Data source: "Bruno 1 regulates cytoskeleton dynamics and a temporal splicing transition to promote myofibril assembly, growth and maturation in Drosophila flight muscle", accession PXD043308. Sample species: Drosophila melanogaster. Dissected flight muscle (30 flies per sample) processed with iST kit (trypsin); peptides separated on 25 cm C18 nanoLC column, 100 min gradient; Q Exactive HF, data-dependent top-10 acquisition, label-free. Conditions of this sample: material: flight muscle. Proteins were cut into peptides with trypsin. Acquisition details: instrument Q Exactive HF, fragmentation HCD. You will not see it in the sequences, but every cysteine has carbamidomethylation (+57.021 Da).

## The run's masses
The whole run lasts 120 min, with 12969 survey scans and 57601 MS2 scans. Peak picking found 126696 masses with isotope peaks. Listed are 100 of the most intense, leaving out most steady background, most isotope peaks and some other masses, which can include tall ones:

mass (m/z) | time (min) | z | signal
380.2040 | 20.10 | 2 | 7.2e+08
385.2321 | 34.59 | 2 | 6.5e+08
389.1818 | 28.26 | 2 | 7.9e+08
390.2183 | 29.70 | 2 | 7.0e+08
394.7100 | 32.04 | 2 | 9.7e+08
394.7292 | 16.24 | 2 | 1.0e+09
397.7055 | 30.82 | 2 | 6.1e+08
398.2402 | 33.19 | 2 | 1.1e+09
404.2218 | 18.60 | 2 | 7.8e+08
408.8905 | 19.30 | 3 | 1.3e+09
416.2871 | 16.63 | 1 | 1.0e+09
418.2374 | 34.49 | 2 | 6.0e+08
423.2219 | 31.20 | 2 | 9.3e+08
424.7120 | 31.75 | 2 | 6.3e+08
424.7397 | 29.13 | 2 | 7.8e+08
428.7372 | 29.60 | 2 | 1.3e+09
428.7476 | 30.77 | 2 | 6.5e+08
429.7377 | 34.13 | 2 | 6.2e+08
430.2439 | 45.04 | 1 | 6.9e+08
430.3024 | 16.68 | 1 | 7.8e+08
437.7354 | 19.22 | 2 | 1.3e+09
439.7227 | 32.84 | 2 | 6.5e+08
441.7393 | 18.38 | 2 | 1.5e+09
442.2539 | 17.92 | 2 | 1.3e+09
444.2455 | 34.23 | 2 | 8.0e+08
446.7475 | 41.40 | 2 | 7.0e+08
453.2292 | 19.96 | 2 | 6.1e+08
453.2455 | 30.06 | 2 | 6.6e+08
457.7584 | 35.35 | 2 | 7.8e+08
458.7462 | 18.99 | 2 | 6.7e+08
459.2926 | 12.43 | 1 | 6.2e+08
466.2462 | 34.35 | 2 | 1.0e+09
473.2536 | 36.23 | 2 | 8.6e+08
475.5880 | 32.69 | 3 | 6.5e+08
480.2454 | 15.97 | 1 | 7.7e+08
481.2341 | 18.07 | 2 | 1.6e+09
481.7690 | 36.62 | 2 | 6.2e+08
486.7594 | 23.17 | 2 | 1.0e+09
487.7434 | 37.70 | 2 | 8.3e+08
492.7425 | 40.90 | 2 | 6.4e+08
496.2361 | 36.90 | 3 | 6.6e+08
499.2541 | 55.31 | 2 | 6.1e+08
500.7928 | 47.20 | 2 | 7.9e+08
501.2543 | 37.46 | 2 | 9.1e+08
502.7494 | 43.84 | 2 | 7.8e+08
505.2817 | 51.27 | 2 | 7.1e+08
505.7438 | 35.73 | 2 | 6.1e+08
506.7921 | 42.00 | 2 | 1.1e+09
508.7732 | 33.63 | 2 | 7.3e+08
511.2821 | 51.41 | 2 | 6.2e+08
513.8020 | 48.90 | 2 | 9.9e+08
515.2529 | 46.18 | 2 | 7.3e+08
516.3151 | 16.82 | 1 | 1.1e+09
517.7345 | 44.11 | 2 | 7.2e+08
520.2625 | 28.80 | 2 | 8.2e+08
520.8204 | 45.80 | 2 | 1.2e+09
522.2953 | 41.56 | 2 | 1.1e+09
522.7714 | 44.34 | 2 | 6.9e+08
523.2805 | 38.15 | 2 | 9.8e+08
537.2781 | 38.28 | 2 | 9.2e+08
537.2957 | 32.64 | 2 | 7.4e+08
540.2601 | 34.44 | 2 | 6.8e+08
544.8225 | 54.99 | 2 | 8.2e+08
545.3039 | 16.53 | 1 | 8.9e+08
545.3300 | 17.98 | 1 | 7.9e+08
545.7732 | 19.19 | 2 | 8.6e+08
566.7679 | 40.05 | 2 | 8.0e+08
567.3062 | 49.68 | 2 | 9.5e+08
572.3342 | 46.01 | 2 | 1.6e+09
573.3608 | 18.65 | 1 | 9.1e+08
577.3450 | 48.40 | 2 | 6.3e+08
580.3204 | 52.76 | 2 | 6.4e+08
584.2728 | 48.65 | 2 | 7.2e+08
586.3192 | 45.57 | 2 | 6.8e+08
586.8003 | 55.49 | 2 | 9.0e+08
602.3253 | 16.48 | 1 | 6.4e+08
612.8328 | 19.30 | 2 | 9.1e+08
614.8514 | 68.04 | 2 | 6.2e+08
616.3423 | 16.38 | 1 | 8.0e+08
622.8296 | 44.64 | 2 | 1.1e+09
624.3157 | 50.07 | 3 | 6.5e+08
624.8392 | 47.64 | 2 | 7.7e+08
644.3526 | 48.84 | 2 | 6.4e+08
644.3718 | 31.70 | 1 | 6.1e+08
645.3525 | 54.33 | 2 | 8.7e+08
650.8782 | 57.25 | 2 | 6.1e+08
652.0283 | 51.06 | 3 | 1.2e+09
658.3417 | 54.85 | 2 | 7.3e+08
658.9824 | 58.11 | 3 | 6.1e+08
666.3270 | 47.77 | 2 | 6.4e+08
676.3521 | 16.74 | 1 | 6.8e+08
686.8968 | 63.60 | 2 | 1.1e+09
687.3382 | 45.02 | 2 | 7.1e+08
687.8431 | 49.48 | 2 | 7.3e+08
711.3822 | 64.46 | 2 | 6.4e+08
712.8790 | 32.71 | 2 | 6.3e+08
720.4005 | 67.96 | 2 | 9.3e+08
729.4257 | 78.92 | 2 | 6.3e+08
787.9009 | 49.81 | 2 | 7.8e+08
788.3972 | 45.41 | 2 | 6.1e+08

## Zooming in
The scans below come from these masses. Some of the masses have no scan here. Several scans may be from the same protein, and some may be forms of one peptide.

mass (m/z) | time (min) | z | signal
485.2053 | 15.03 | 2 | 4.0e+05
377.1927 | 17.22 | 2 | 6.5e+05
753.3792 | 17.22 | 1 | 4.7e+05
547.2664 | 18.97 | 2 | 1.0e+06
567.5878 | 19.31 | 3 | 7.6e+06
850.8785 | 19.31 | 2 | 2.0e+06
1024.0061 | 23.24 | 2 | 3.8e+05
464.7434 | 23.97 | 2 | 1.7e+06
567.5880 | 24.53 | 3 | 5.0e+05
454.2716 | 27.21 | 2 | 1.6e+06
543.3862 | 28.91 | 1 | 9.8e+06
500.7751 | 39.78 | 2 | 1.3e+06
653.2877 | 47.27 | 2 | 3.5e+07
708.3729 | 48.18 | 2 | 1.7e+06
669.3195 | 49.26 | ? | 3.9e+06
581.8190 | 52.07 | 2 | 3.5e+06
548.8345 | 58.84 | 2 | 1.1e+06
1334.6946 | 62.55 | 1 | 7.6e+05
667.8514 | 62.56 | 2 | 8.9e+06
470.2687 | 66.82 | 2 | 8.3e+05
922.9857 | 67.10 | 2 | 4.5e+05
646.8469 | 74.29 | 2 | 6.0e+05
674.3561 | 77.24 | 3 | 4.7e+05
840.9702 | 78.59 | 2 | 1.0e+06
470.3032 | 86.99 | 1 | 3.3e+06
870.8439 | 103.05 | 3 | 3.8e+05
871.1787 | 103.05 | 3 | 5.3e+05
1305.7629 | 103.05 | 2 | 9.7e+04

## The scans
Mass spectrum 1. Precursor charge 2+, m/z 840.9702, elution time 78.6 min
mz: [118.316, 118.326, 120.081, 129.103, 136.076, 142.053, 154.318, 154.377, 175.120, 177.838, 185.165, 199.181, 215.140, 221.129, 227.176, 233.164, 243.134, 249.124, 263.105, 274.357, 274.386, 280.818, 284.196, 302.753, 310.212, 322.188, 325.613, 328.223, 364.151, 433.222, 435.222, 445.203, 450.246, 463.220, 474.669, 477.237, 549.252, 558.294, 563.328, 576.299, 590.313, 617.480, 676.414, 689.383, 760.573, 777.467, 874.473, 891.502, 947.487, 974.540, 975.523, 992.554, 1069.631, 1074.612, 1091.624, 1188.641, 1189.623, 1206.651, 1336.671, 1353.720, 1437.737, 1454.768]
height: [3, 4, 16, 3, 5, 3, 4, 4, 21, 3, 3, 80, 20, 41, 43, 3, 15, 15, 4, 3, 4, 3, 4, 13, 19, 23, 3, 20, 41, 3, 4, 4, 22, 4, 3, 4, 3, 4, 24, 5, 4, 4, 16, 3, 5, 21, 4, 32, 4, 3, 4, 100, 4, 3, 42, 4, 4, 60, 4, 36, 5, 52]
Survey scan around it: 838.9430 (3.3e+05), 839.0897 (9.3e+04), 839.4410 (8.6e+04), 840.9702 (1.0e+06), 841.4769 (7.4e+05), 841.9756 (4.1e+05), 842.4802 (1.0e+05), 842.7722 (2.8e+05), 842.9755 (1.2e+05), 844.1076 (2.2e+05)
Match: LITFDVTNTLLQFR, 99%
Protein: Rhythmically expressed gene 2 protein (Reg-2, Q94915)
Peaks accounted for: y(8) at 992.554, a(2) at 199.181, y(10) at 1206.651, y(12) at 1454.768, b(2) at 227.176, y(9) at 1091.624, internal TF-CO at 221.129, internal TFD at 364.151, y(11) at 1353.720, y(7) at 891.502, y(4) at 563.328, y(2) at 322.188, y(3) at 450.246, y(6) at 777.467, y(1) at 175.120, internal IT at 215.140, b(3) at 328.223, b(3)-H2O at 310.212, imm(F) at 120.081, y(5) at 676.414, internal TF at 249.124, y(12)-NH3 at 1437.737, internal TFDV at 463.220, y(8)-NH3 at 975.523, y(10)-NH3 at 1189.623, y(10)-H2O at 1188.641, b(5) at 590.313, internal ITFD at 477.237, internal FD at 263.105, y(7)-NH3 at 874.473, b(6) at 689.383, y(8)-H2O at 974.540, y(3)-NH3 at 433.222

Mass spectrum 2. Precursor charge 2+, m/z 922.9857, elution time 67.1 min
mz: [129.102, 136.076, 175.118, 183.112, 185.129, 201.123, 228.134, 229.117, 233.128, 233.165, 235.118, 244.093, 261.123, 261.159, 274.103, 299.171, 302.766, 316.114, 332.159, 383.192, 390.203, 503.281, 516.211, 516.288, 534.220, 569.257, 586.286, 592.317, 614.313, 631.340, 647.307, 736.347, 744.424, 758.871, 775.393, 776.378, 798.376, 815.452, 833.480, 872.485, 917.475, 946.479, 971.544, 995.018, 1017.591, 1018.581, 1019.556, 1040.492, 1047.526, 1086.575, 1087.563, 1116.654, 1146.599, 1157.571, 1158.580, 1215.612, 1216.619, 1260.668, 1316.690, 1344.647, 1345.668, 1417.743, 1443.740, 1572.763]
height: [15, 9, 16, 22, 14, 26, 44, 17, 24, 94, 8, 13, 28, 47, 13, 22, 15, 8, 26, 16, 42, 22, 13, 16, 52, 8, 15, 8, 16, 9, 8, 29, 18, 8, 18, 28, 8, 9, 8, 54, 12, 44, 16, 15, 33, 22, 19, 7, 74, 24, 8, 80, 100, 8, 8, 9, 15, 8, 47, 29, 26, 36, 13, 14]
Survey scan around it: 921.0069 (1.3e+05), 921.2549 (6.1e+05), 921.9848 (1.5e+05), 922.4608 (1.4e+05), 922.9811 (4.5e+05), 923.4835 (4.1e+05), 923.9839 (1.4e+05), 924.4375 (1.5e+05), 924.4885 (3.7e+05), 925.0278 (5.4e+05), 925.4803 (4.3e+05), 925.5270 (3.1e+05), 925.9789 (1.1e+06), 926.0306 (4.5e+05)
Match: INAETGIVTGLMEQVNR, 99%
Protein: Rhea, isoform B (rhea, Q9VSL8)
Peaks accounted for: y(10) at 1146.599, y(9) at 1047.526, y(12) at 1316.690, b(2) at 228.134, y(8) at 946.479, y(13) at 1417.743, y(6) at 776.378, b(3) at 299.171, y(4) at 516.288, y(1) at 175.118, b(6) at 586.286, b(6)-NH3 at 569.257

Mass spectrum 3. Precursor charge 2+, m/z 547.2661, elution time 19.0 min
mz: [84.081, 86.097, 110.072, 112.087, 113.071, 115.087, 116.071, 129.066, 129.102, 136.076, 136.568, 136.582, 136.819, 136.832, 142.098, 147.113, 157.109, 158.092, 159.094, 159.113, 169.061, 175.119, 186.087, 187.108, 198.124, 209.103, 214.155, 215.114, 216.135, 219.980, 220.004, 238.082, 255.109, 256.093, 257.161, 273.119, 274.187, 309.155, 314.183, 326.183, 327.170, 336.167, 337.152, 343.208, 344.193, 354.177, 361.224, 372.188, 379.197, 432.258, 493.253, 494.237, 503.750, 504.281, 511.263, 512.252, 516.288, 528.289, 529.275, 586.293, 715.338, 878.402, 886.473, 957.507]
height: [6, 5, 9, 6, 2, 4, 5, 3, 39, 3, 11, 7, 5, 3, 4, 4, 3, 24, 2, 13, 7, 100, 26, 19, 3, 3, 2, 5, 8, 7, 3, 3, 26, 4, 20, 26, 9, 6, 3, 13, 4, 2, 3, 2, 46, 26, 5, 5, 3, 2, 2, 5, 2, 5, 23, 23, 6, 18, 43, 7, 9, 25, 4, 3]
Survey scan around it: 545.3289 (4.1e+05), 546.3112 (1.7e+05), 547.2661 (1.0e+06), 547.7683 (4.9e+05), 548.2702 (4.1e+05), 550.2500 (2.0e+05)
Match: unidentified

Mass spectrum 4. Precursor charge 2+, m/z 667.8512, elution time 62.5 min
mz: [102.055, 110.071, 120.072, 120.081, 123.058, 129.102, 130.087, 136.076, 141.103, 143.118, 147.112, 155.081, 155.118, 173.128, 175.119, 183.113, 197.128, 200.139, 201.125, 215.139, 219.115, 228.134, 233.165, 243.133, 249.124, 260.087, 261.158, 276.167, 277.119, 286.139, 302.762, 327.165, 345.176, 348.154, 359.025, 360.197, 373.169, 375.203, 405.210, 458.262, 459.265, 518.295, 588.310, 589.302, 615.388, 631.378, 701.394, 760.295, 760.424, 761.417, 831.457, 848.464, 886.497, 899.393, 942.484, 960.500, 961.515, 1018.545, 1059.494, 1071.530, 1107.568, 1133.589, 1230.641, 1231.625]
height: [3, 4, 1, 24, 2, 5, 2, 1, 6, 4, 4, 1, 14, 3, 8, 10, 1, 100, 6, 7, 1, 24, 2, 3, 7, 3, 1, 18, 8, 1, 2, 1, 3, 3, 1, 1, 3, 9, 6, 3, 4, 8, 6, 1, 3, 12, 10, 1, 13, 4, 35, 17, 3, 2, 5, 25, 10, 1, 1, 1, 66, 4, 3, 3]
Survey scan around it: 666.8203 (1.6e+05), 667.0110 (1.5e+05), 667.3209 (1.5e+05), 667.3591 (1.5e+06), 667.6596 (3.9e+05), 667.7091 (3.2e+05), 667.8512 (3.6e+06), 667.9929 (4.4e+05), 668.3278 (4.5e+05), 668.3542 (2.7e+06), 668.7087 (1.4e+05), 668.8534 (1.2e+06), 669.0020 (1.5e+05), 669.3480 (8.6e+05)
Match: NIFEAELLETR, 99%
Protein: Lamin Dm0 (Lam, P08928)
Peaks accounted for: a(2) at 200.139, y(9) at 1107.568, y(7) at 831.457, y(8) at 960.500, imm(F) at 120.081, b(2) at 228.134, y(2) at 276.167, y(6) at 760.424, y(5) at 631.378, b(3) at 375.203, internal FE at 277.119, y(1) at 175.119, y(4) at 518.295, internal FE-CO at 249.124, internal EL-CO at 215.139, y(3) at 405.210, y(8)-H2O at 942.484, imm(E) at 102.055, internal EL at 243.133, internal FEA at 348.154, internal IF-CO at 233.165, internal IF at 261.158
Probably co-isolated: LSDGLFLEVANR, 2+, precursor 667.36. Ions: b(2) at 201.125, y(3) at 360.197, b(4) at 373.169, y(4) at 459.265, y(5) at 588.310, y(6) at 701.394, y(7) at 848.464, y(10) at 1133.589

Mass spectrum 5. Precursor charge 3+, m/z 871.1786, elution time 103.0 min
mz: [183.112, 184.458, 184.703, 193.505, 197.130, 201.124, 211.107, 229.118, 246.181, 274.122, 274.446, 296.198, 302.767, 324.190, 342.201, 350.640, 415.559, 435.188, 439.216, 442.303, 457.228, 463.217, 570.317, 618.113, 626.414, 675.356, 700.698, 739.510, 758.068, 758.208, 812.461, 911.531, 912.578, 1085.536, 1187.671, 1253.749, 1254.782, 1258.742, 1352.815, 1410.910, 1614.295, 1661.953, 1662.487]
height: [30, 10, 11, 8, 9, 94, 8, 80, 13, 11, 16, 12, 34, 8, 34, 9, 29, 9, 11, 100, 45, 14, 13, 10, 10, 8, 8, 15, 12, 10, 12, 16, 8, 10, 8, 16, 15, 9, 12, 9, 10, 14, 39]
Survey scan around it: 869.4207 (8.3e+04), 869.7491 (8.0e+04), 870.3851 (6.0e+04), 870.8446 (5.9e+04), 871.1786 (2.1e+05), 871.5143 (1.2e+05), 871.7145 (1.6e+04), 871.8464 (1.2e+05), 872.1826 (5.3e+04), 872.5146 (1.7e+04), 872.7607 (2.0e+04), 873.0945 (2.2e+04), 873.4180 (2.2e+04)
Match: EVLDILDLYALVYTHLLAIPVVK selected as M+1, 90%
Protein: Bifunctional glutamate/proline--tRNA ligase (GluProRS, P28668)
Peaks accounted for: y(4) at 442.303, a(2) at 201.124, b(2) at 229.118, b(4) at 457.228, b(3) at 342.201, y(11) at 1253.749, y(7) at 739.510, internal DLYA at 463.217, b(5) at 570.317, y(2) at 246.181, internal PVV at 296.198, y(12) at 1352.815, b(4)-H2O at 439.216, y(6) at 626.414, internal PV at 197.130, b(2)-H2O at 211.107, b(3)-H2O at 324.190

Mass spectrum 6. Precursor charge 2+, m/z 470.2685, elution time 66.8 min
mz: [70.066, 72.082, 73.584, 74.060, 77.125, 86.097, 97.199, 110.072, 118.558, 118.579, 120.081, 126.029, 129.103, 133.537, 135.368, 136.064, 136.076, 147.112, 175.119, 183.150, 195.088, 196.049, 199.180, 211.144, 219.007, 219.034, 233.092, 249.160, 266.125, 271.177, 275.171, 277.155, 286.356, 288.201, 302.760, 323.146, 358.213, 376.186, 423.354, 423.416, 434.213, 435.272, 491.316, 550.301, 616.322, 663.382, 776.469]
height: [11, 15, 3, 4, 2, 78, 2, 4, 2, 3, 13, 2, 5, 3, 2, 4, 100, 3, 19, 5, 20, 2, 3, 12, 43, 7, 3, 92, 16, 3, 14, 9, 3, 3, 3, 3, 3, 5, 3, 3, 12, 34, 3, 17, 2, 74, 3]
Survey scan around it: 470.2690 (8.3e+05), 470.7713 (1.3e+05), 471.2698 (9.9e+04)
Match: YILDFLR, 80%; alternatively YLLDFLR, 10%; alternatively YLIDFLR, 10%
Protein: GH08630p (Ktl, Q9VDH3)
Peaks accounted for (first sequence): imm(Y) at 136.076, a(2) at 249.160, imm(L/I) at 86.097, y(5) at 663.382, y(3) at 435.272, y(1) at 175.119, y(4) at 550.301, imm(F) at 120.081, b(2) at 277.155, internal LDF at 376.186, y(6) at 776.469, y(2)-NH3 at 271.177, y(2) at 288.201

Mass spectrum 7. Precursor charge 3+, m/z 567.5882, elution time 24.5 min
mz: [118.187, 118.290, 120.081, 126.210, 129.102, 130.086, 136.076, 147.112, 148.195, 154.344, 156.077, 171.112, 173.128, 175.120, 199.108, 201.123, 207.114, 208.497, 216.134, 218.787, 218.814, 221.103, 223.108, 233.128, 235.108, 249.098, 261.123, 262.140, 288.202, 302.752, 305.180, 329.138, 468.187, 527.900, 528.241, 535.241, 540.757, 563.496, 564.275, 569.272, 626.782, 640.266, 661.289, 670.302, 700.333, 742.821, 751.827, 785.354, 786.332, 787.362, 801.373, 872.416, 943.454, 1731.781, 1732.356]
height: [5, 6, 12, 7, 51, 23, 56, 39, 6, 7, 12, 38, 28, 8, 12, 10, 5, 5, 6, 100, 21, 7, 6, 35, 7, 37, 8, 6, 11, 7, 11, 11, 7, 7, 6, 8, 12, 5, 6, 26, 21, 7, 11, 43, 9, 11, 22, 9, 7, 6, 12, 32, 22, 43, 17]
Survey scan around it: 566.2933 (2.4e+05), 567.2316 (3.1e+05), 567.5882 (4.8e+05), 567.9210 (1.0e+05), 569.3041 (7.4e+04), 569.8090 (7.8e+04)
Match: TPYSDGHAATHEEASK, 99%
Protein: SD19278p (Tim23, Q8MRW1)
Peaks accounted for: imm(Y) at 136.076, y(1)-H2O at 129.102, y(13)^2 at 670.302, y(1) at 147.112, a(2) at 171.112, internal PY-CO at 233.128, y(8) at 872.416, y(11)^2 at 569.272, y(1)-NH3 at 130.086, y(9) at 943.454, y(14)^2 at 751.827, y(12)^2 at 626.782, b(2) at 199.108, y(7) at 801.373, y(10)^2 at 540.757, y(14)-H2O^2 at 742.821, y(3) at 305.180, y(13)-H2O^2 at 661.289, y(6) at 700.333, internal PY at 261.123, y(2)-H2O at 216.134

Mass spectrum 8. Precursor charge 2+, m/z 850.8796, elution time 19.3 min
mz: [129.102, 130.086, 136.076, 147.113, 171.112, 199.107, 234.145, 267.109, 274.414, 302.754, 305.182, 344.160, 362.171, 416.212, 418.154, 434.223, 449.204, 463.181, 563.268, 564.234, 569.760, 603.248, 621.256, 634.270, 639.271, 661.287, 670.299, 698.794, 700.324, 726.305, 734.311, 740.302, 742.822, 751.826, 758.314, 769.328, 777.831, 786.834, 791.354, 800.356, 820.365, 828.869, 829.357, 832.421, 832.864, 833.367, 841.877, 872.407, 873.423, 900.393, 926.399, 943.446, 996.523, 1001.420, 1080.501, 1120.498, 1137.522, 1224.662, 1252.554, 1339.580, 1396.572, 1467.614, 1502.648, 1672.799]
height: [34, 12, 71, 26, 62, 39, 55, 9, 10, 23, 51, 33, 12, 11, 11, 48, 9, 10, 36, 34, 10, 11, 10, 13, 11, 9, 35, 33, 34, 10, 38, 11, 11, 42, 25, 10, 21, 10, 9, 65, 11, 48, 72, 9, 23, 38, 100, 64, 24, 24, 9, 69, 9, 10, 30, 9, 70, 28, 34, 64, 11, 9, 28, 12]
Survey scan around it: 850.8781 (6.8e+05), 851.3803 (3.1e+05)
Same neutral mass as scan 7, at another charge, but 5 min earlier. Shared peaks include that scan's b(2), y(1), y(3), y(6), y(8), y(9), y(13)^2 and y(14)^2.
Match: TPYSDGHAATHEEASK, 99%
Protein: SD19278p (Tim23, Q8MRW1)
Peaks accounted for: precursor-H2O^2 at 841.877, b(8) at 829.357, imm(Y) at 136.076, y(11) at 1137.522, y(9) at 943.446, y(15)^2 at 800.356, y(13) at 1339.580, y(8) at 872.407, a(2) at 171.112, y(2) at 234.145, y(3) at 305.182, y(4) at 434.223, y(14)^2 at 751.826, b(2) at 199.107, b(14)^2 at 734.311, y(5) at 563.268, y(13)^2 at 670.299, y(6) at 700.324, y(12) at 1252.554, y(1)-H2O at 129.102, b(5) at 564.234, b(3)-H2O at 344.160, b(13)^2 at 698.794, y(10) at 1080.501, y(14) at 1502.648, y(1) at 147.113, b(7) at 758.314, b(9) at 900.393, b(15)^2 at 777.831, b(12)^2 at 634.270, b(3) at 362.171, y(1)-NH3 at 130.086, y(14)-H2O^2 at 742.822, b(13) at 1396.572, y(4)-H2O at 416.212, b(7)-H2O at 740.302, b(6)-H2O at 603.248, b(6) at 621.256, internal PYSD at 463.181, b(11)^2 at 569.760, b(10) at 1001.420, b(11)-H2O at 1120.498, y(15)-H2O^2 at 791.354, b(14) at 1467.614, internal HE at 267.109, y(13)-H2O^2 at 661.287, b(4) at 449.204

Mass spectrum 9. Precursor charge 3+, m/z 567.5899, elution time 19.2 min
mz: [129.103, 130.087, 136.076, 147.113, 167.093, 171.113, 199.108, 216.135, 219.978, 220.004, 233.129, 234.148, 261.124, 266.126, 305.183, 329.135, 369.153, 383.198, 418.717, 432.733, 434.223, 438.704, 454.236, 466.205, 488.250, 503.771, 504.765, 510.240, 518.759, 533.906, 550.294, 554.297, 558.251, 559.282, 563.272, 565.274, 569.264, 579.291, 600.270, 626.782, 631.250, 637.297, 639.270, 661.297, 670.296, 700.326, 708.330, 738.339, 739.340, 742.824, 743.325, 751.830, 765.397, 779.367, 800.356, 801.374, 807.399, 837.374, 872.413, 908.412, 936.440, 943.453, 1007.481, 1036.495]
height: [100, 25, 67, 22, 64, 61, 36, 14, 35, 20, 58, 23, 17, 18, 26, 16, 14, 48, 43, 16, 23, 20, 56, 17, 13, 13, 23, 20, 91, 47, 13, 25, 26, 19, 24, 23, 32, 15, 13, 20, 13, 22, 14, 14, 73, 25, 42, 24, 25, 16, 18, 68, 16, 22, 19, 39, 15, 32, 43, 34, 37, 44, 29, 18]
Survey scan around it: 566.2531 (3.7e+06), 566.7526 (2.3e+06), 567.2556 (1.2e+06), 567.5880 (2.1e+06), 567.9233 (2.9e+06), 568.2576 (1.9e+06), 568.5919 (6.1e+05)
The same neutral mass as scan 8, at another charge and at about the same time. Recurring here: that scan's y(4), y(5), y(6), y(8), y(9), y(13)^2, y(14)^2 and y(15)^2.
Match: TPYSDGHAATHEEASK, 99%
Protein: SD19278p (Tim23, Q8MRW1)
Peaks accounted for: y(1)-H2O at 129.103, y(13)^2 at 670.296, y(14)^2 at 751.830, imm(Y) at 136.076, a(2) at 171.113, y(15)^3 at 533.906, y(9) at 943.453, y(8) at 872.413, y(7) at 801.374, b(2) at 199.108, y(11)^2 at 569.264, y(3) at 305.183, y(6) at 700.326, y(1)-NH3 at 130.087, y(5) at 563.272, y(2) at 234.148, y(4) at 434.223, y(1) at 147.113, y(12)^2 at 626.782, y(15)^2 at 800.356, internal GHA at 266.126, y(14)-NH3^2 at 743.325, y(14)-H2O^2 at 742.824, y(2)-H2O at 216.135, y(13)-H2O^2 at 661.297

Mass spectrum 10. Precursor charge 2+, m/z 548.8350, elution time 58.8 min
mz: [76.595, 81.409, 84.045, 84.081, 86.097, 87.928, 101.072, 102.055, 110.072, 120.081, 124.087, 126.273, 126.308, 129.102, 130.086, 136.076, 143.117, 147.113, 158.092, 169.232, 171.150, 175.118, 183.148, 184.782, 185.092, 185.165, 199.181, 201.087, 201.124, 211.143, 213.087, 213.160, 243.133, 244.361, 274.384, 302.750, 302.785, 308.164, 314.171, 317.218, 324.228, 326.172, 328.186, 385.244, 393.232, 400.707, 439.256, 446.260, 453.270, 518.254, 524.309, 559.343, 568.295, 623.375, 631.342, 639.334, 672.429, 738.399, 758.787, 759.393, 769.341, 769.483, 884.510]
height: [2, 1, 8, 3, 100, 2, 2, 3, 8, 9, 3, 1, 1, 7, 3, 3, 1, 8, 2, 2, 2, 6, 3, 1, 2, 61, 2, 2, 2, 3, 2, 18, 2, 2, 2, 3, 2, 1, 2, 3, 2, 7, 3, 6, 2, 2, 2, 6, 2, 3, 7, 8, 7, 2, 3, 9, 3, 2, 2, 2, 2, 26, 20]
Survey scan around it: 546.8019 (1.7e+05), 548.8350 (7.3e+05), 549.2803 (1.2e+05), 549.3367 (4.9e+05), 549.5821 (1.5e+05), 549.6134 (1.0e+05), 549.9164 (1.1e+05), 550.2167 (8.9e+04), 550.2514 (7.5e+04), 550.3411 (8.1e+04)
Match: LVDPLLEAVK, 99%
Protein: Rhea, isoform B (rhea, Q9VSL8)
Peaks accounted for: imm(L/I) at 86.097, a(2) at 185.165, y(7) at 769.483, y(8) at 884.510, b(2) at 213.160, y(1) at 147.113, imm(E-H2O) at 84.045, y(5) at 559.343, internal PLLEA at 524.309, internal DPL at 326.172, y(1)-H2O at 129.102, y(4) at 446.260, y(7)^2 at 385.244, internal PL-CO at 183.148, y(3) at 317.218, b(3) at 328.186, imm(E) at 102.055, y(6) at 672.429, internal PL at 211.143, y(1)-NH3 at 130.086, imm(K-NH3) at 84.081, internal PLL at 324.228, internal PLLE at 453.270, internal DPLL at 439.256, internal PLLEAV at 623.375, internal DP-CO at 185.092, internal LE at 243.133, internal EA at 201.087, internal DP at 213.087, internal LEA at 314.171

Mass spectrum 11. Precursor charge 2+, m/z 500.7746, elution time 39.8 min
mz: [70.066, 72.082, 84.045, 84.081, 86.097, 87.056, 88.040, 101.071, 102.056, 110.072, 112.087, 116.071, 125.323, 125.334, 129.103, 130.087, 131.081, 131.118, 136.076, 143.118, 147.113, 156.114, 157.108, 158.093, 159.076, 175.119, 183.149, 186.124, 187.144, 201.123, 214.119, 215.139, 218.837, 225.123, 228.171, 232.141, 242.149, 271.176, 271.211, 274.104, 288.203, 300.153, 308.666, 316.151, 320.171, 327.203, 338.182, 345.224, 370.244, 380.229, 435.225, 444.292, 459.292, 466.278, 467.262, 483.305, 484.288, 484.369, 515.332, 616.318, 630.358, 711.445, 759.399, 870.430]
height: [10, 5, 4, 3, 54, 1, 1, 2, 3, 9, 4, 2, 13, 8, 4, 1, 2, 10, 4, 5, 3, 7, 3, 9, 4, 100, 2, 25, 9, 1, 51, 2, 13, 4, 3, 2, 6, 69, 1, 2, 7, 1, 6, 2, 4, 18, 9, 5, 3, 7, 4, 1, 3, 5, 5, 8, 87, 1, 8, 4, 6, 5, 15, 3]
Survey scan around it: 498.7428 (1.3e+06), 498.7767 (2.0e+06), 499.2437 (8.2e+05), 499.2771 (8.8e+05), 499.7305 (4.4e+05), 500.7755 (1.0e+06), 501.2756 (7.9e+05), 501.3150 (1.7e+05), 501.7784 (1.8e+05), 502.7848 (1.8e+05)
Match: LQEDAVLGR, 99%
Protein: SET and MYND domain containing, arthropod-specific, member 3, isoform C (SmydA-3, M9NCT1)
Peaks accounted for: y(1) at 175.119, imm(L/I) at 86.097, y(7) at 759.399, y(1)-NH3 at 158.093, y(5) at 515.332, b(2) at 242.149, y(6) at 630.358, y(3) at 345.224, imm(V) at 72.082, y(8)-H2O^2 at 435.225, b(2)-NH3 at 225.123, imm(E-H2O) at 84.045, imm(R-NH3) at 112.087, y(8)-NH3 at 870.430, imm(E) at 102.056, y(1)-H2O at 157.108, imm(Q) at 101.071, y(2) at 232.141, imm(D) at 88.040, y(4) at 444.292

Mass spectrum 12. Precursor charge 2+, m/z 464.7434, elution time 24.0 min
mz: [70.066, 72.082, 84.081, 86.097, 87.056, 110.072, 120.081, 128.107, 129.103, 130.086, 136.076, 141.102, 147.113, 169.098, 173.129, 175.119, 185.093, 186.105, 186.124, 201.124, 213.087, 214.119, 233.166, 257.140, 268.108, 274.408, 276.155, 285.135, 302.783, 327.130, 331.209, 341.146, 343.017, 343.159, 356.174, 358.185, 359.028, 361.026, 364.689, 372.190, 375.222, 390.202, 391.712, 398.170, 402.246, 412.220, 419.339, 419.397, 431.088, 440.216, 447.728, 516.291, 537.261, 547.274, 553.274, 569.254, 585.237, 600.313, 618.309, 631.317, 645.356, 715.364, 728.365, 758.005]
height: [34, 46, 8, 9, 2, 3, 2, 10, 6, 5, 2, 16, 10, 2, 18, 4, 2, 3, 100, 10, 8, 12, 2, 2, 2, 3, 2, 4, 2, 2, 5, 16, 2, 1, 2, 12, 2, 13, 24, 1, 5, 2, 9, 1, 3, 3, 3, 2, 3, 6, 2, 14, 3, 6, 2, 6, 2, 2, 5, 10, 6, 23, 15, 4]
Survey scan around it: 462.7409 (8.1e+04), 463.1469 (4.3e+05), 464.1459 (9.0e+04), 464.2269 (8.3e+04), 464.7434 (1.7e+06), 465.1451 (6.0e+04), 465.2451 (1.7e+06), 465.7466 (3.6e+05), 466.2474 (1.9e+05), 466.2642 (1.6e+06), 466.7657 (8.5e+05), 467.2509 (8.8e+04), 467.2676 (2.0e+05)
Match: VTPDNAVGR, 90%
Protein: Eukaryotic translation initiation factor 3 subunit F-1 (eIF3f1, Q9VN50)
Peaks accounted for: imm(V) at 72.082, imm(P) at 70.066, y(7)^2 at 364.689, a(2) at 173.129, y(7) at 728.365, y(5) at 516.291, y(6) at 631.317, b(2) at 201.124, y(3) at 331.209, y(1) at 175.119, y(4) at 402.246, imm(N) at 87.056, y(7)-NH3^2 at 356.174, internal PDN at 327.130, internal PDNA at 398.170

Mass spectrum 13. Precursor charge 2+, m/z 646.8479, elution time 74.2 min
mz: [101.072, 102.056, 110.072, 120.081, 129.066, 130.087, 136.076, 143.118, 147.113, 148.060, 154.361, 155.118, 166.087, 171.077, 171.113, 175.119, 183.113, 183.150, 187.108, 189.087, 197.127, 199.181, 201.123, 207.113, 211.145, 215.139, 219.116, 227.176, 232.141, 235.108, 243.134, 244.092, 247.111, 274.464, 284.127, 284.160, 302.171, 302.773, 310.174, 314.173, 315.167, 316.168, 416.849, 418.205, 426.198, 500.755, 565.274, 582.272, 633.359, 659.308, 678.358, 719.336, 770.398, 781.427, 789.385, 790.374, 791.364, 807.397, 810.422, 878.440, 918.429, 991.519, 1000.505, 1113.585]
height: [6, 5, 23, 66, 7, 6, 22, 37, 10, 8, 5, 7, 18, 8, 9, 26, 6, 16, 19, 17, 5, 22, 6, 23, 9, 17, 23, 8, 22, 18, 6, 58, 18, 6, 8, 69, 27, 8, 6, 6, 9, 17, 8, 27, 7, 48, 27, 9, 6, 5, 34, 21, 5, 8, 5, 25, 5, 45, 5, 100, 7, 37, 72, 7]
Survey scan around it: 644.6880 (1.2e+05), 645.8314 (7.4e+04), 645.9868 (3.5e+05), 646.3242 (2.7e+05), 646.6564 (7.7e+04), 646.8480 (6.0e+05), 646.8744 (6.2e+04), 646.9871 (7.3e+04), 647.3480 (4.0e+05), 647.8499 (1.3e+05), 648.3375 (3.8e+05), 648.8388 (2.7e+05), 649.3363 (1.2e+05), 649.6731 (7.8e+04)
Match: STLLAELFGEGR, 99%
Protein: GH08630p (Ktl, Q9VDH3)
Peaks accounted for: y(8) at 878.440, b(3)-H2O at 284.160, imm(F) at 120.081, internal GEG at 244.092, y(7) at 807.397, y(9) at 991.519, y(6) at 678.358, y(4) at 418.205, y(5) at 565.274, b(3) at 302.171, y(1) at 175.119, y(7)-NH3 at 790.374, y(2) at 232.141, internal LL-CO at 199.181, internal TL at 215.139, b(2) at 189.087, b(2)-H2O at 171.077, internal LL at 227.176, internal LAE at 314.173, internal EL at 243.134, y(7)-H2O at 789.385, imm(E) at 102.056, internal TL-H2O at 197.127

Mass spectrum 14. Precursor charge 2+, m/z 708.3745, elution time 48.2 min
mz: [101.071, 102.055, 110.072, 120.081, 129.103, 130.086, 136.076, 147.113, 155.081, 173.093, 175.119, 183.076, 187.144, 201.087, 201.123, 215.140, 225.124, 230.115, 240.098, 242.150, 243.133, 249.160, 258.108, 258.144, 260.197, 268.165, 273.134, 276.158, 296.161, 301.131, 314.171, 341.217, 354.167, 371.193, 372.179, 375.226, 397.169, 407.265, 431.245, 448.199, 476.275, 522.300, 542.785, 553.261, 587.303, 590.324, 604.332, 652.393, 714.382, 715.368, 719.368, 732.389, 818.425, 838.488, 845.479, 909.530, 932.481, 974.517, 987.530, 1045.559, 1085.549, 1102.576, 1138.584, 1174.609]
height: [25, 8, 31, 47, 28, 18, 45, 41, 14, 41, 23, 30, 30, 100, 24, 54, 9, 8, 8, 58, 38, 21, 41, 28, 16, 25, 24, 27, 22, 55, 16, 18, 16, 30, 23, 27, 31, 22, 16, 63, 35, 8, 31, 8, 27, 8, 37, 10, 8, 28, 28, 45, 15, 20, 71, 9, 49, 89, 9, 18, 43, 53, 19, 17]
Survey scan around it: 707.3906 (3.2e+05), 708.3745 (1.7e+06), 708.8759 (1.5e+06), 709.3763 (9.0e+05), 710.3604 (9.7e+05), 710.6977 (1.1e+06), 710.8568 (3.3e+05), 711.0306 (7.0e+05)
Match: EAIQELQQTVEK, 99%
Protein: Rhea, isoform B (rhea, Q9VSL8)
Peaks accounted for: b(2) at 201.087, y(8) at 974.517, y(7) at 845.479, internal IQ at 242.150, internal EL-CO at 215.140, y(9) at 1102.576, y(6) at 732.389, y(9)-NH3 at 1085.549, y(1) at 147.113, internal QE at 258.108, a(2) at 173.093, internal EL at 243.133, y(5) at 604.332, y(4) at 476.275, y(9)-H2O^2 at 542.785, internal IQE at 371.193, b(2)-H2O at 183.076, y(1)-H2O at 129.103, y(2)-H2O at 258.144, y(6)-NH3 at 715.368, y(3) at 375.226, y(2) at 276.158, y(5)-NH3 at 587.303, imm(Q) at 101.071, internal TV at 201.123, b(3)-H2O at 296.161, y(1)-NH3 at 130.086, b(3) at 314.171, internal EL-H2O at 225.124, a(1) at 102.055, b(5)-H2O at 553.261, y(6)-H2O at 714.382, internal QT at 230.115, internal QE-H2O at 240.098

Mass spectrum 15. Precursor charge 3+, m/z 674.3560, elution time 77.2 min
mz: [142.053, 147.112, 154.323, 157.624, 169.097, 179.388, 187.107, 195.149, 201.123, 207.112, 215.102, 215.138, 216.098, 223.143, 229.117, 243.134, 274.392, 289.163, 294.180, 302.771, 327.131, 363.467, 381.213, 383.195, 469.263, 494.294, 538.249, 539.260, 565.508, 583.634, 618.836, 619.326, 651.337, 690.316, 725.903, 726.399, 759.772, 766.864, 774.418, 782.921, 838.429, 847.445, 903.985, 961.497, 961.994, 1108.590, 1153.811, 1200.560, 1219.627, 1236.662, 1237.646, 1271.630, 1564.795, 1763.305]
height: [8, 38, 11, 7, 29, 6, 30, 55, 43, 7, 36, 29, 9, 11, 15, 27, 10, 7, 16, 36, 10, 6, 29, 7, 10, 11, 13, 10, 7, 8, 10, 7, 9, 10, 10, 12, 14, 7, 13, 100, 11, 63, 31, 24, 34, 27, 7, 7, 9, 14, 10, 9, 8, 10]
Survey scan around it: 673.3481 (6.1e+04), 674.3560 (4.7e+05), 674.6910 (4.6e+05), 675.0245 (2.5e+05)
Match: VDLENTIQSLREELSFK, 99%
Protein: Lamin Dm0 (Lam, P08928)
Peaks accounted for: y(13)^2 at 782.921, y(14)^2 at 847.445, internal SL at 201.123, y(1) at 147.112, b(2) at 215.102, y(16)^2 isotope at 961.994, y(15)^2 at 903.985, a(2) at 187.107, internal TI at 215.138, y(3) at 381.213, internal LE at 243.134, y(9) at 1108.590, y(16)^2 at 961.497, y(2) at 294.180, internal DL at 229.117, y(10) at 1236.662, y(13)-NH3^2 at 774.418, y(12)^2 isotope at 726.399, y(14)-H2O^2 at 838.429, y(4) at 494.294, y(10)^2 at 618.836, y(12)^2 at 725.903, internal NT at 216.098, y(10)-NH3 at 1219.627

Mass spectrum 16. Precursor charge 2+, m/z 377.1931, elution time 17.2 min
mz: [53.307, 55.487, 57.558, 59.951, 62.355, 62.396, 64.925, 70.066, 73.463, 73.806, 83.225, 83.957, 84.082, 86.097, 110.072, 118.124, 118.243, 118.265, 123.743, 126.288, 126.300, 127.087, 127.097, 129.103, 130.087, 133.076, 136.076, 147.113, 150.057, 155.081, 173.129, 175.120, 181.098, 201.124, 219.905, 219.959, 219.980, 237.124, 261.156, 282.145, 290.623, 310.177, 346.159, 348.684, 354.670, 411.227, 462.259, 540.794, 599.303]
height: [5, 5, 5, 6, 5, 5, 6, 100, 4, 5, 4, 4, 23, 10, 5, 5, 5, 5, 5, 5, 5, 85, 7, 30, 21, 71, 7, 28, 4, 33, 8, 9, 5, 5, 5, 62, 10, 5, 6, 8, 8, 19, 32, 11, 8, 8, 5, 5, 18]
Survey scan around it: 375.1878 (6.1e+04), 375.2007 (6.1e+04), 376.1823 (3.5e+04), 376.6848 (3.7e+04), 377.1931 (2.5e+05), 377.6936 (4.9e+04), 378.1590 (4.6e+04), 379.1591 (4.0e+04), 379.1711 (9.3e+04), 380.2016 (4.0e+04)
Match: GPSTTYK, 98%
Protein: Lamin Dm0 (Lam, P08928)
Peaks accounted for: imm(P) at 70.066, a(2) at 127.087, b(2) at 155.081, y(1)-H2O at 129.103, y(1) at 147.113, imm(K-NH3) at 84.082, y(1)-NH3 at 130.087, y(2) at 310.177, y(5) at 599.303, y(6)^2 at 348.684, y(3) at 411.227, imm(Y) at 136.076

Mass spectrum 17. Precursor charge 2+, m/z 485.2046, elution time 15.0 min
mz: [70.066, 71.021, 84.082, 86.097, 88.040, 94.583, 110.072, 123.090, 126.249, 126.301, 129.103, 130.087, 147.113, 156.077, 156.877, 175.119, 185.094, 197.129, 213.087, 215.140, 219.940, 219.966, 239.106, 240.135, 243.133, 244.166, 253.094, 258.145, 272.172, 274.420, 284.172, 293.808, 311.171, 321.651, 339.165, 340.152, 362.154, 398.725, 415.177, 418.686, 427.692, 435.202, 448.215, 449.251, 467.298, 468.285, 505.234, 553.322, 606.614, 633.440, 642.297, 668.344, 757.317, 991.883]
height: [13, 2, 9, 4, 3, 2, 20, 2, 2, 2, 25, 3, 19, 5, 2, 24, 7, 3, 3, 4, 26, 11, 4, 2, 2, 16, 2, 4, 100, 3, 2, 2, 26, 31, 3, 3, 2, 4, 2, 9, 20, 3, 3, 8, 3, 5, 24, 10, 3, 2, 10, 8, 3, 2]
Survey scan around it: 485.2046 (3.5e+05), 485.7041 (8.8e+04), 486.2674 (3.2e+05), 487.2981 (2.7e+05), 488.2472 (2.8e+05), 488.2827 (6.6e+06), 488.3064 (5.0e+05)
Match: DPDHGGTDR, 95%
Protein: GH08630p (Ktl, Q9VDH3)
Peaks accounted for: y(6)^2 at 321.651, y(5) at 505.234, y(1) at 175.119, imm(H) at 110.072, y(8)^2 at 427.692, imm(P) at 70.066, y(6) at 642.297, y(8)-H2O^2 at 418.686, a(2) at 185.094, y(4) at 448.215, b(2) at 213.087, y(7) at 757.317, a(1) at 88.040

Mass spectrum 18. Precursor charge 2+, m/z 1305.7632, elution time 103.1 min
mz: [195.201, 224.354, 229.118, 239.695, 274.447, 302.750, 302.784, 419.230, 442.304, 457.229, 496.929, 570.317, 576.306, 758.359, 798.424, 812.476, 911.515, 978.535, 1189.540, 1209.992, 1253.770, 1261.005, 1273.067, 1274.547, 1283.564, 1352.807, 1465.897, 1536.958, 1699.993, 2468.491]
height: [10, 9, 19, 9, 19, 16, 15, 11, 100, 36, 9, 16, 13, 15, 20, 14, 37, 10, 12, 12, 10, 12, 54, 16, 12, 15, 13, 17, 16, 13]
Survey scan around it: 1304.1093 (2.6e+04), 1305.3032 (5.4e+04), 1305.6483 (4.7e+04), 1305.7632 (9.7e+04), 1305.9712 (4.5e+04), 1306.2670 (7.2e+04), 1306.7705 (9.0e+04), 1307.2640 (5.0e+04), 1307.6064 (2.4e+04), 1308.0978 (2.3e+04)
Match: EVLDILDLYALVYTHLLAIPVVK, 90%
Protein: Bifunctional glutamate/proline--tRNA ligase (GluProRS, P28668)
Peaks accounted for: y(4) at 442.304, b(8) at 911.515, b(4) at 457.229, b(7) at 798.424, b(2) at 229.118, y(14) at 1536.958, y(15) at 1699.993, b(5) at 570.317, y(12) at 1352.807, y(13) at 1465.897, y(11) at 1253.770

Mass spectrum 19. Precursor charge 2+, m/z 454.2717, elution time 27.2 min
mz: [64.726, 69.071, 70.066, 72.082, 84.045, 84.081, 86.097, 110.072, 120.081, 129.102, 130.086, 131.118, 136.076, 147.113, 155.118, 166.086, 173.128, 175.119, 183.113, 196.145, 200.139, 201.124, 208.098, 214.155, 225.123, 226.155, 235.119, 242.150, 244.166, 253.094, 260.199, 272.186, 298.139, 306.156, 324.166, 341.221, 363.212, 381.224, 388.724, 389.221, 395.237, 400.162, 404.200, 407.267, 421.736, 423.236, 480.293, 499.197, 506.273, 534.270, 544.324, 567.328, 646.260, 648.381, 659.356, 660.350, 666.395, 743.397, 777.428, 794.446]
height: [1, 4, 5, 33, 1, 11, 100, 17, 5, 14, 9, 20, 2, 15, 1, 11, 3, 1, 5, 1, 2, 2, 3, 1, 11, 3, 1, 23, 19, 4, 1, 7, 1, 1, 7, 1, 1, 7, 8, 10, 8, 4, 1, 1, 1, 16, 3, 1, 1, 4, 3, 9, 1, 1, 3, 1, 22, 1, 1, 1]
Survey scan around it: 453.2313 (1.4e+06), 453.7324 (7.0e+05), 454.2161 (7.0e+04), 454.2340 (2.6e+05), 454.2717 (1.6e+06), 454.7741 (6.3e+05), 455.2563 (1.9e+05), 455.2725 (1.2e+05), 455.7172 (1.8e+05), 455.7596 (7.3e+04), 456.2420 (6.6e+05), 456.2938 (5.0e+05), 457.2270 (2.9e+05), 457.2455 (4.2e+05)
Match: IQVSVHPK, 99%
Protein: Bifunctional glutamate/proline--tRNA ligase (GluProRS, P28668)
Peaks accounted for: imm(L/I) at 86.097, imm(V) at 72.082, b(2) at 242.150, y(6) at 666.395, y(2) at 244.166, imm(H) at 110.072, internal VSVH at 423.236, y(1) at 147.113, y(1)-H2O at 129.102, imm(K-NH3) at 84.081, b(2)-NH3 at 225.123, y(7)-NH3^2 at 389.221, y(1)-NH3 at 130.086, y(5) at 567.328, y(7)-H2O^2 at 388.724, y(3) at 381.224, internal SVH at 324.166, imm(P) at 70.066, y(2)-H2O at 226.155, y(4) at 480.293, internal HP at 235.119, y(7)-NH3 at 777.428, internal SVH-H2O at 306.156, y(6)-H2O at 648.381, y(3)-H2O at 363.212, b(3) at 341.221, y(7) at 794.446, a(2) at 214.155, imm(Q-NH3) at 84.045
Probably co-isolated: VM[Oxidation]DHFIK, 2+, precursor 453.23. Ions: y(2) at 260.199, y(3) at 407.267, b(4) at 499.197, y(4) at 544.324, y(5) at 659.356

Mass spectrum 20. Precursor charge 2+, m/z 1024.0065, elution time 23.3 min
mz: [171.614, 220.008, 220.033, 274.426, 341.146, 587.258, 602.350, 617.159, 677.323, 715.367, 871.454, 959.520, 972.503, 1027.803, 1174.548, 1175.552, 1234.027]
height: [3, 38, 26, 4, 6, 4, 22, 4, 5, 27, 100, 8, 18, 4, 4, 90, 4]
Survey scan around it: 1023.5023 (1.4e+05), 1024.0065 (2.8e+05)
Match: unidentified

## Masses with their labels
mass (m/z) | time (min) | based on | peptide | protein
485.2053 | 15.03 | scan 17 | DPDHGGTDR | Ktl
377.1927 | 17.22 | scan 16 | GPSTTYK | Lam
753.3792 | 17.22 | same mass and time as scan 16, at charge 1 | GPSTTYK | Lam
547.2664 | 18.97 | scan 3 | no label | -
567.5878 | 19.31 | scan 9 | TPYSDGHAATHEEASK | Tim23
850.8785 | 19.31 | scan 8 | TPYSDGHAATHEEASK | Tim23
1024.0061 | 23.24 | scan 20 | no label | -
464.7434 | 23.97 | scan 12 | VTPDNAVGR | eIF3f1
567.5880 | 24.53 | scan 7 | TPYSDGHAATHEEASK | Tim23
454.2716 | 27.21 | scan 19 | IQVSVHPK | GluProRS
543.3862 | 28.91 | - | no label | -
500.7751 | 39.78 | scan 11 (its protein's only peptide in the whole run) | LQEDAVLGR | SmydA-3 (rests on one peptide)
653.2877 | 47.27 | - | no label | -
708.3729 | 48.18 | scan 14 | EAIQELQQTVEK | rhea
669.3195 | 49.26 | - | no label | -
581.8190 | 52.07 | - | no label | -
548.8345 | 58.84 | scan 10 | LVDPLLEAVK | rhea
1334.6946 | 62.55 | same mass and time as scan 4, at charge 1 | NIFEAELLETR | Lam
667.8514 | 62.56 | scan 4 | NIFEAELLETR | Lam
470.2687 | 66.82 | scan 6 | YILDFLR (I or L uncertain) | Ktl
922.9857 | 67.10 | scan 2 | INAETGIVTGLMEQVNR | rhea
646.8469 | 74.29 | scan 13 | STLLAELFGEGR | Ktl
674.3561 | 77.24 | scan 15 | VDLENTIQSLREELSFK | Lam
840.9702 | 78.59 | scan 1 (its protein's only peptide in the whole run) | LITFDVTNTLLQFR | Reg-2 (rests on one peptide)
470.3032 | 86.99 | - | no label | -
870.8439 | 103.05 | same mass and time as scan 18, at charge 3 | EVLDILDLYALVYTHLLAIPVVK | GluProRS
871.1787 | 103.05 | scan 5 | EVLDILDLYALVYTHLLAIPVVK selected as M+1 | GluProRS
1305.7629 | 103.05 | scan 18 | EVLDILDLYALVYTHLLAIPVVK | GluProRS

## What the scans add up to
- Scans 2, 10 and 14: 3 peptides of Rhea, isoform B (rhea, Q9VSL8). These scans cover residues 1568-1577 and 1811-1839 of its 2836 residues.
- Scans 4, 15 and 16: 3 peptides of Lamin Dm0 (Lam, P08928). These scans cover residues 102-112, 214-230 and 510-516 of its 622 residues.
- Scans 5, 18 and 19: 2 peptides of Bifunctional glutamate/proline--tRNA ligase (GluProRS, P28668). These scans cover residues 534-541 and 1386-1408 of its 1714 residues.
- Scans 6, 13 and 17: 3 peptides of GH08630p (Ktl, Q9VDH3). These scans cover residues 26-37, 59-65 and 157-165 of its 228 residues.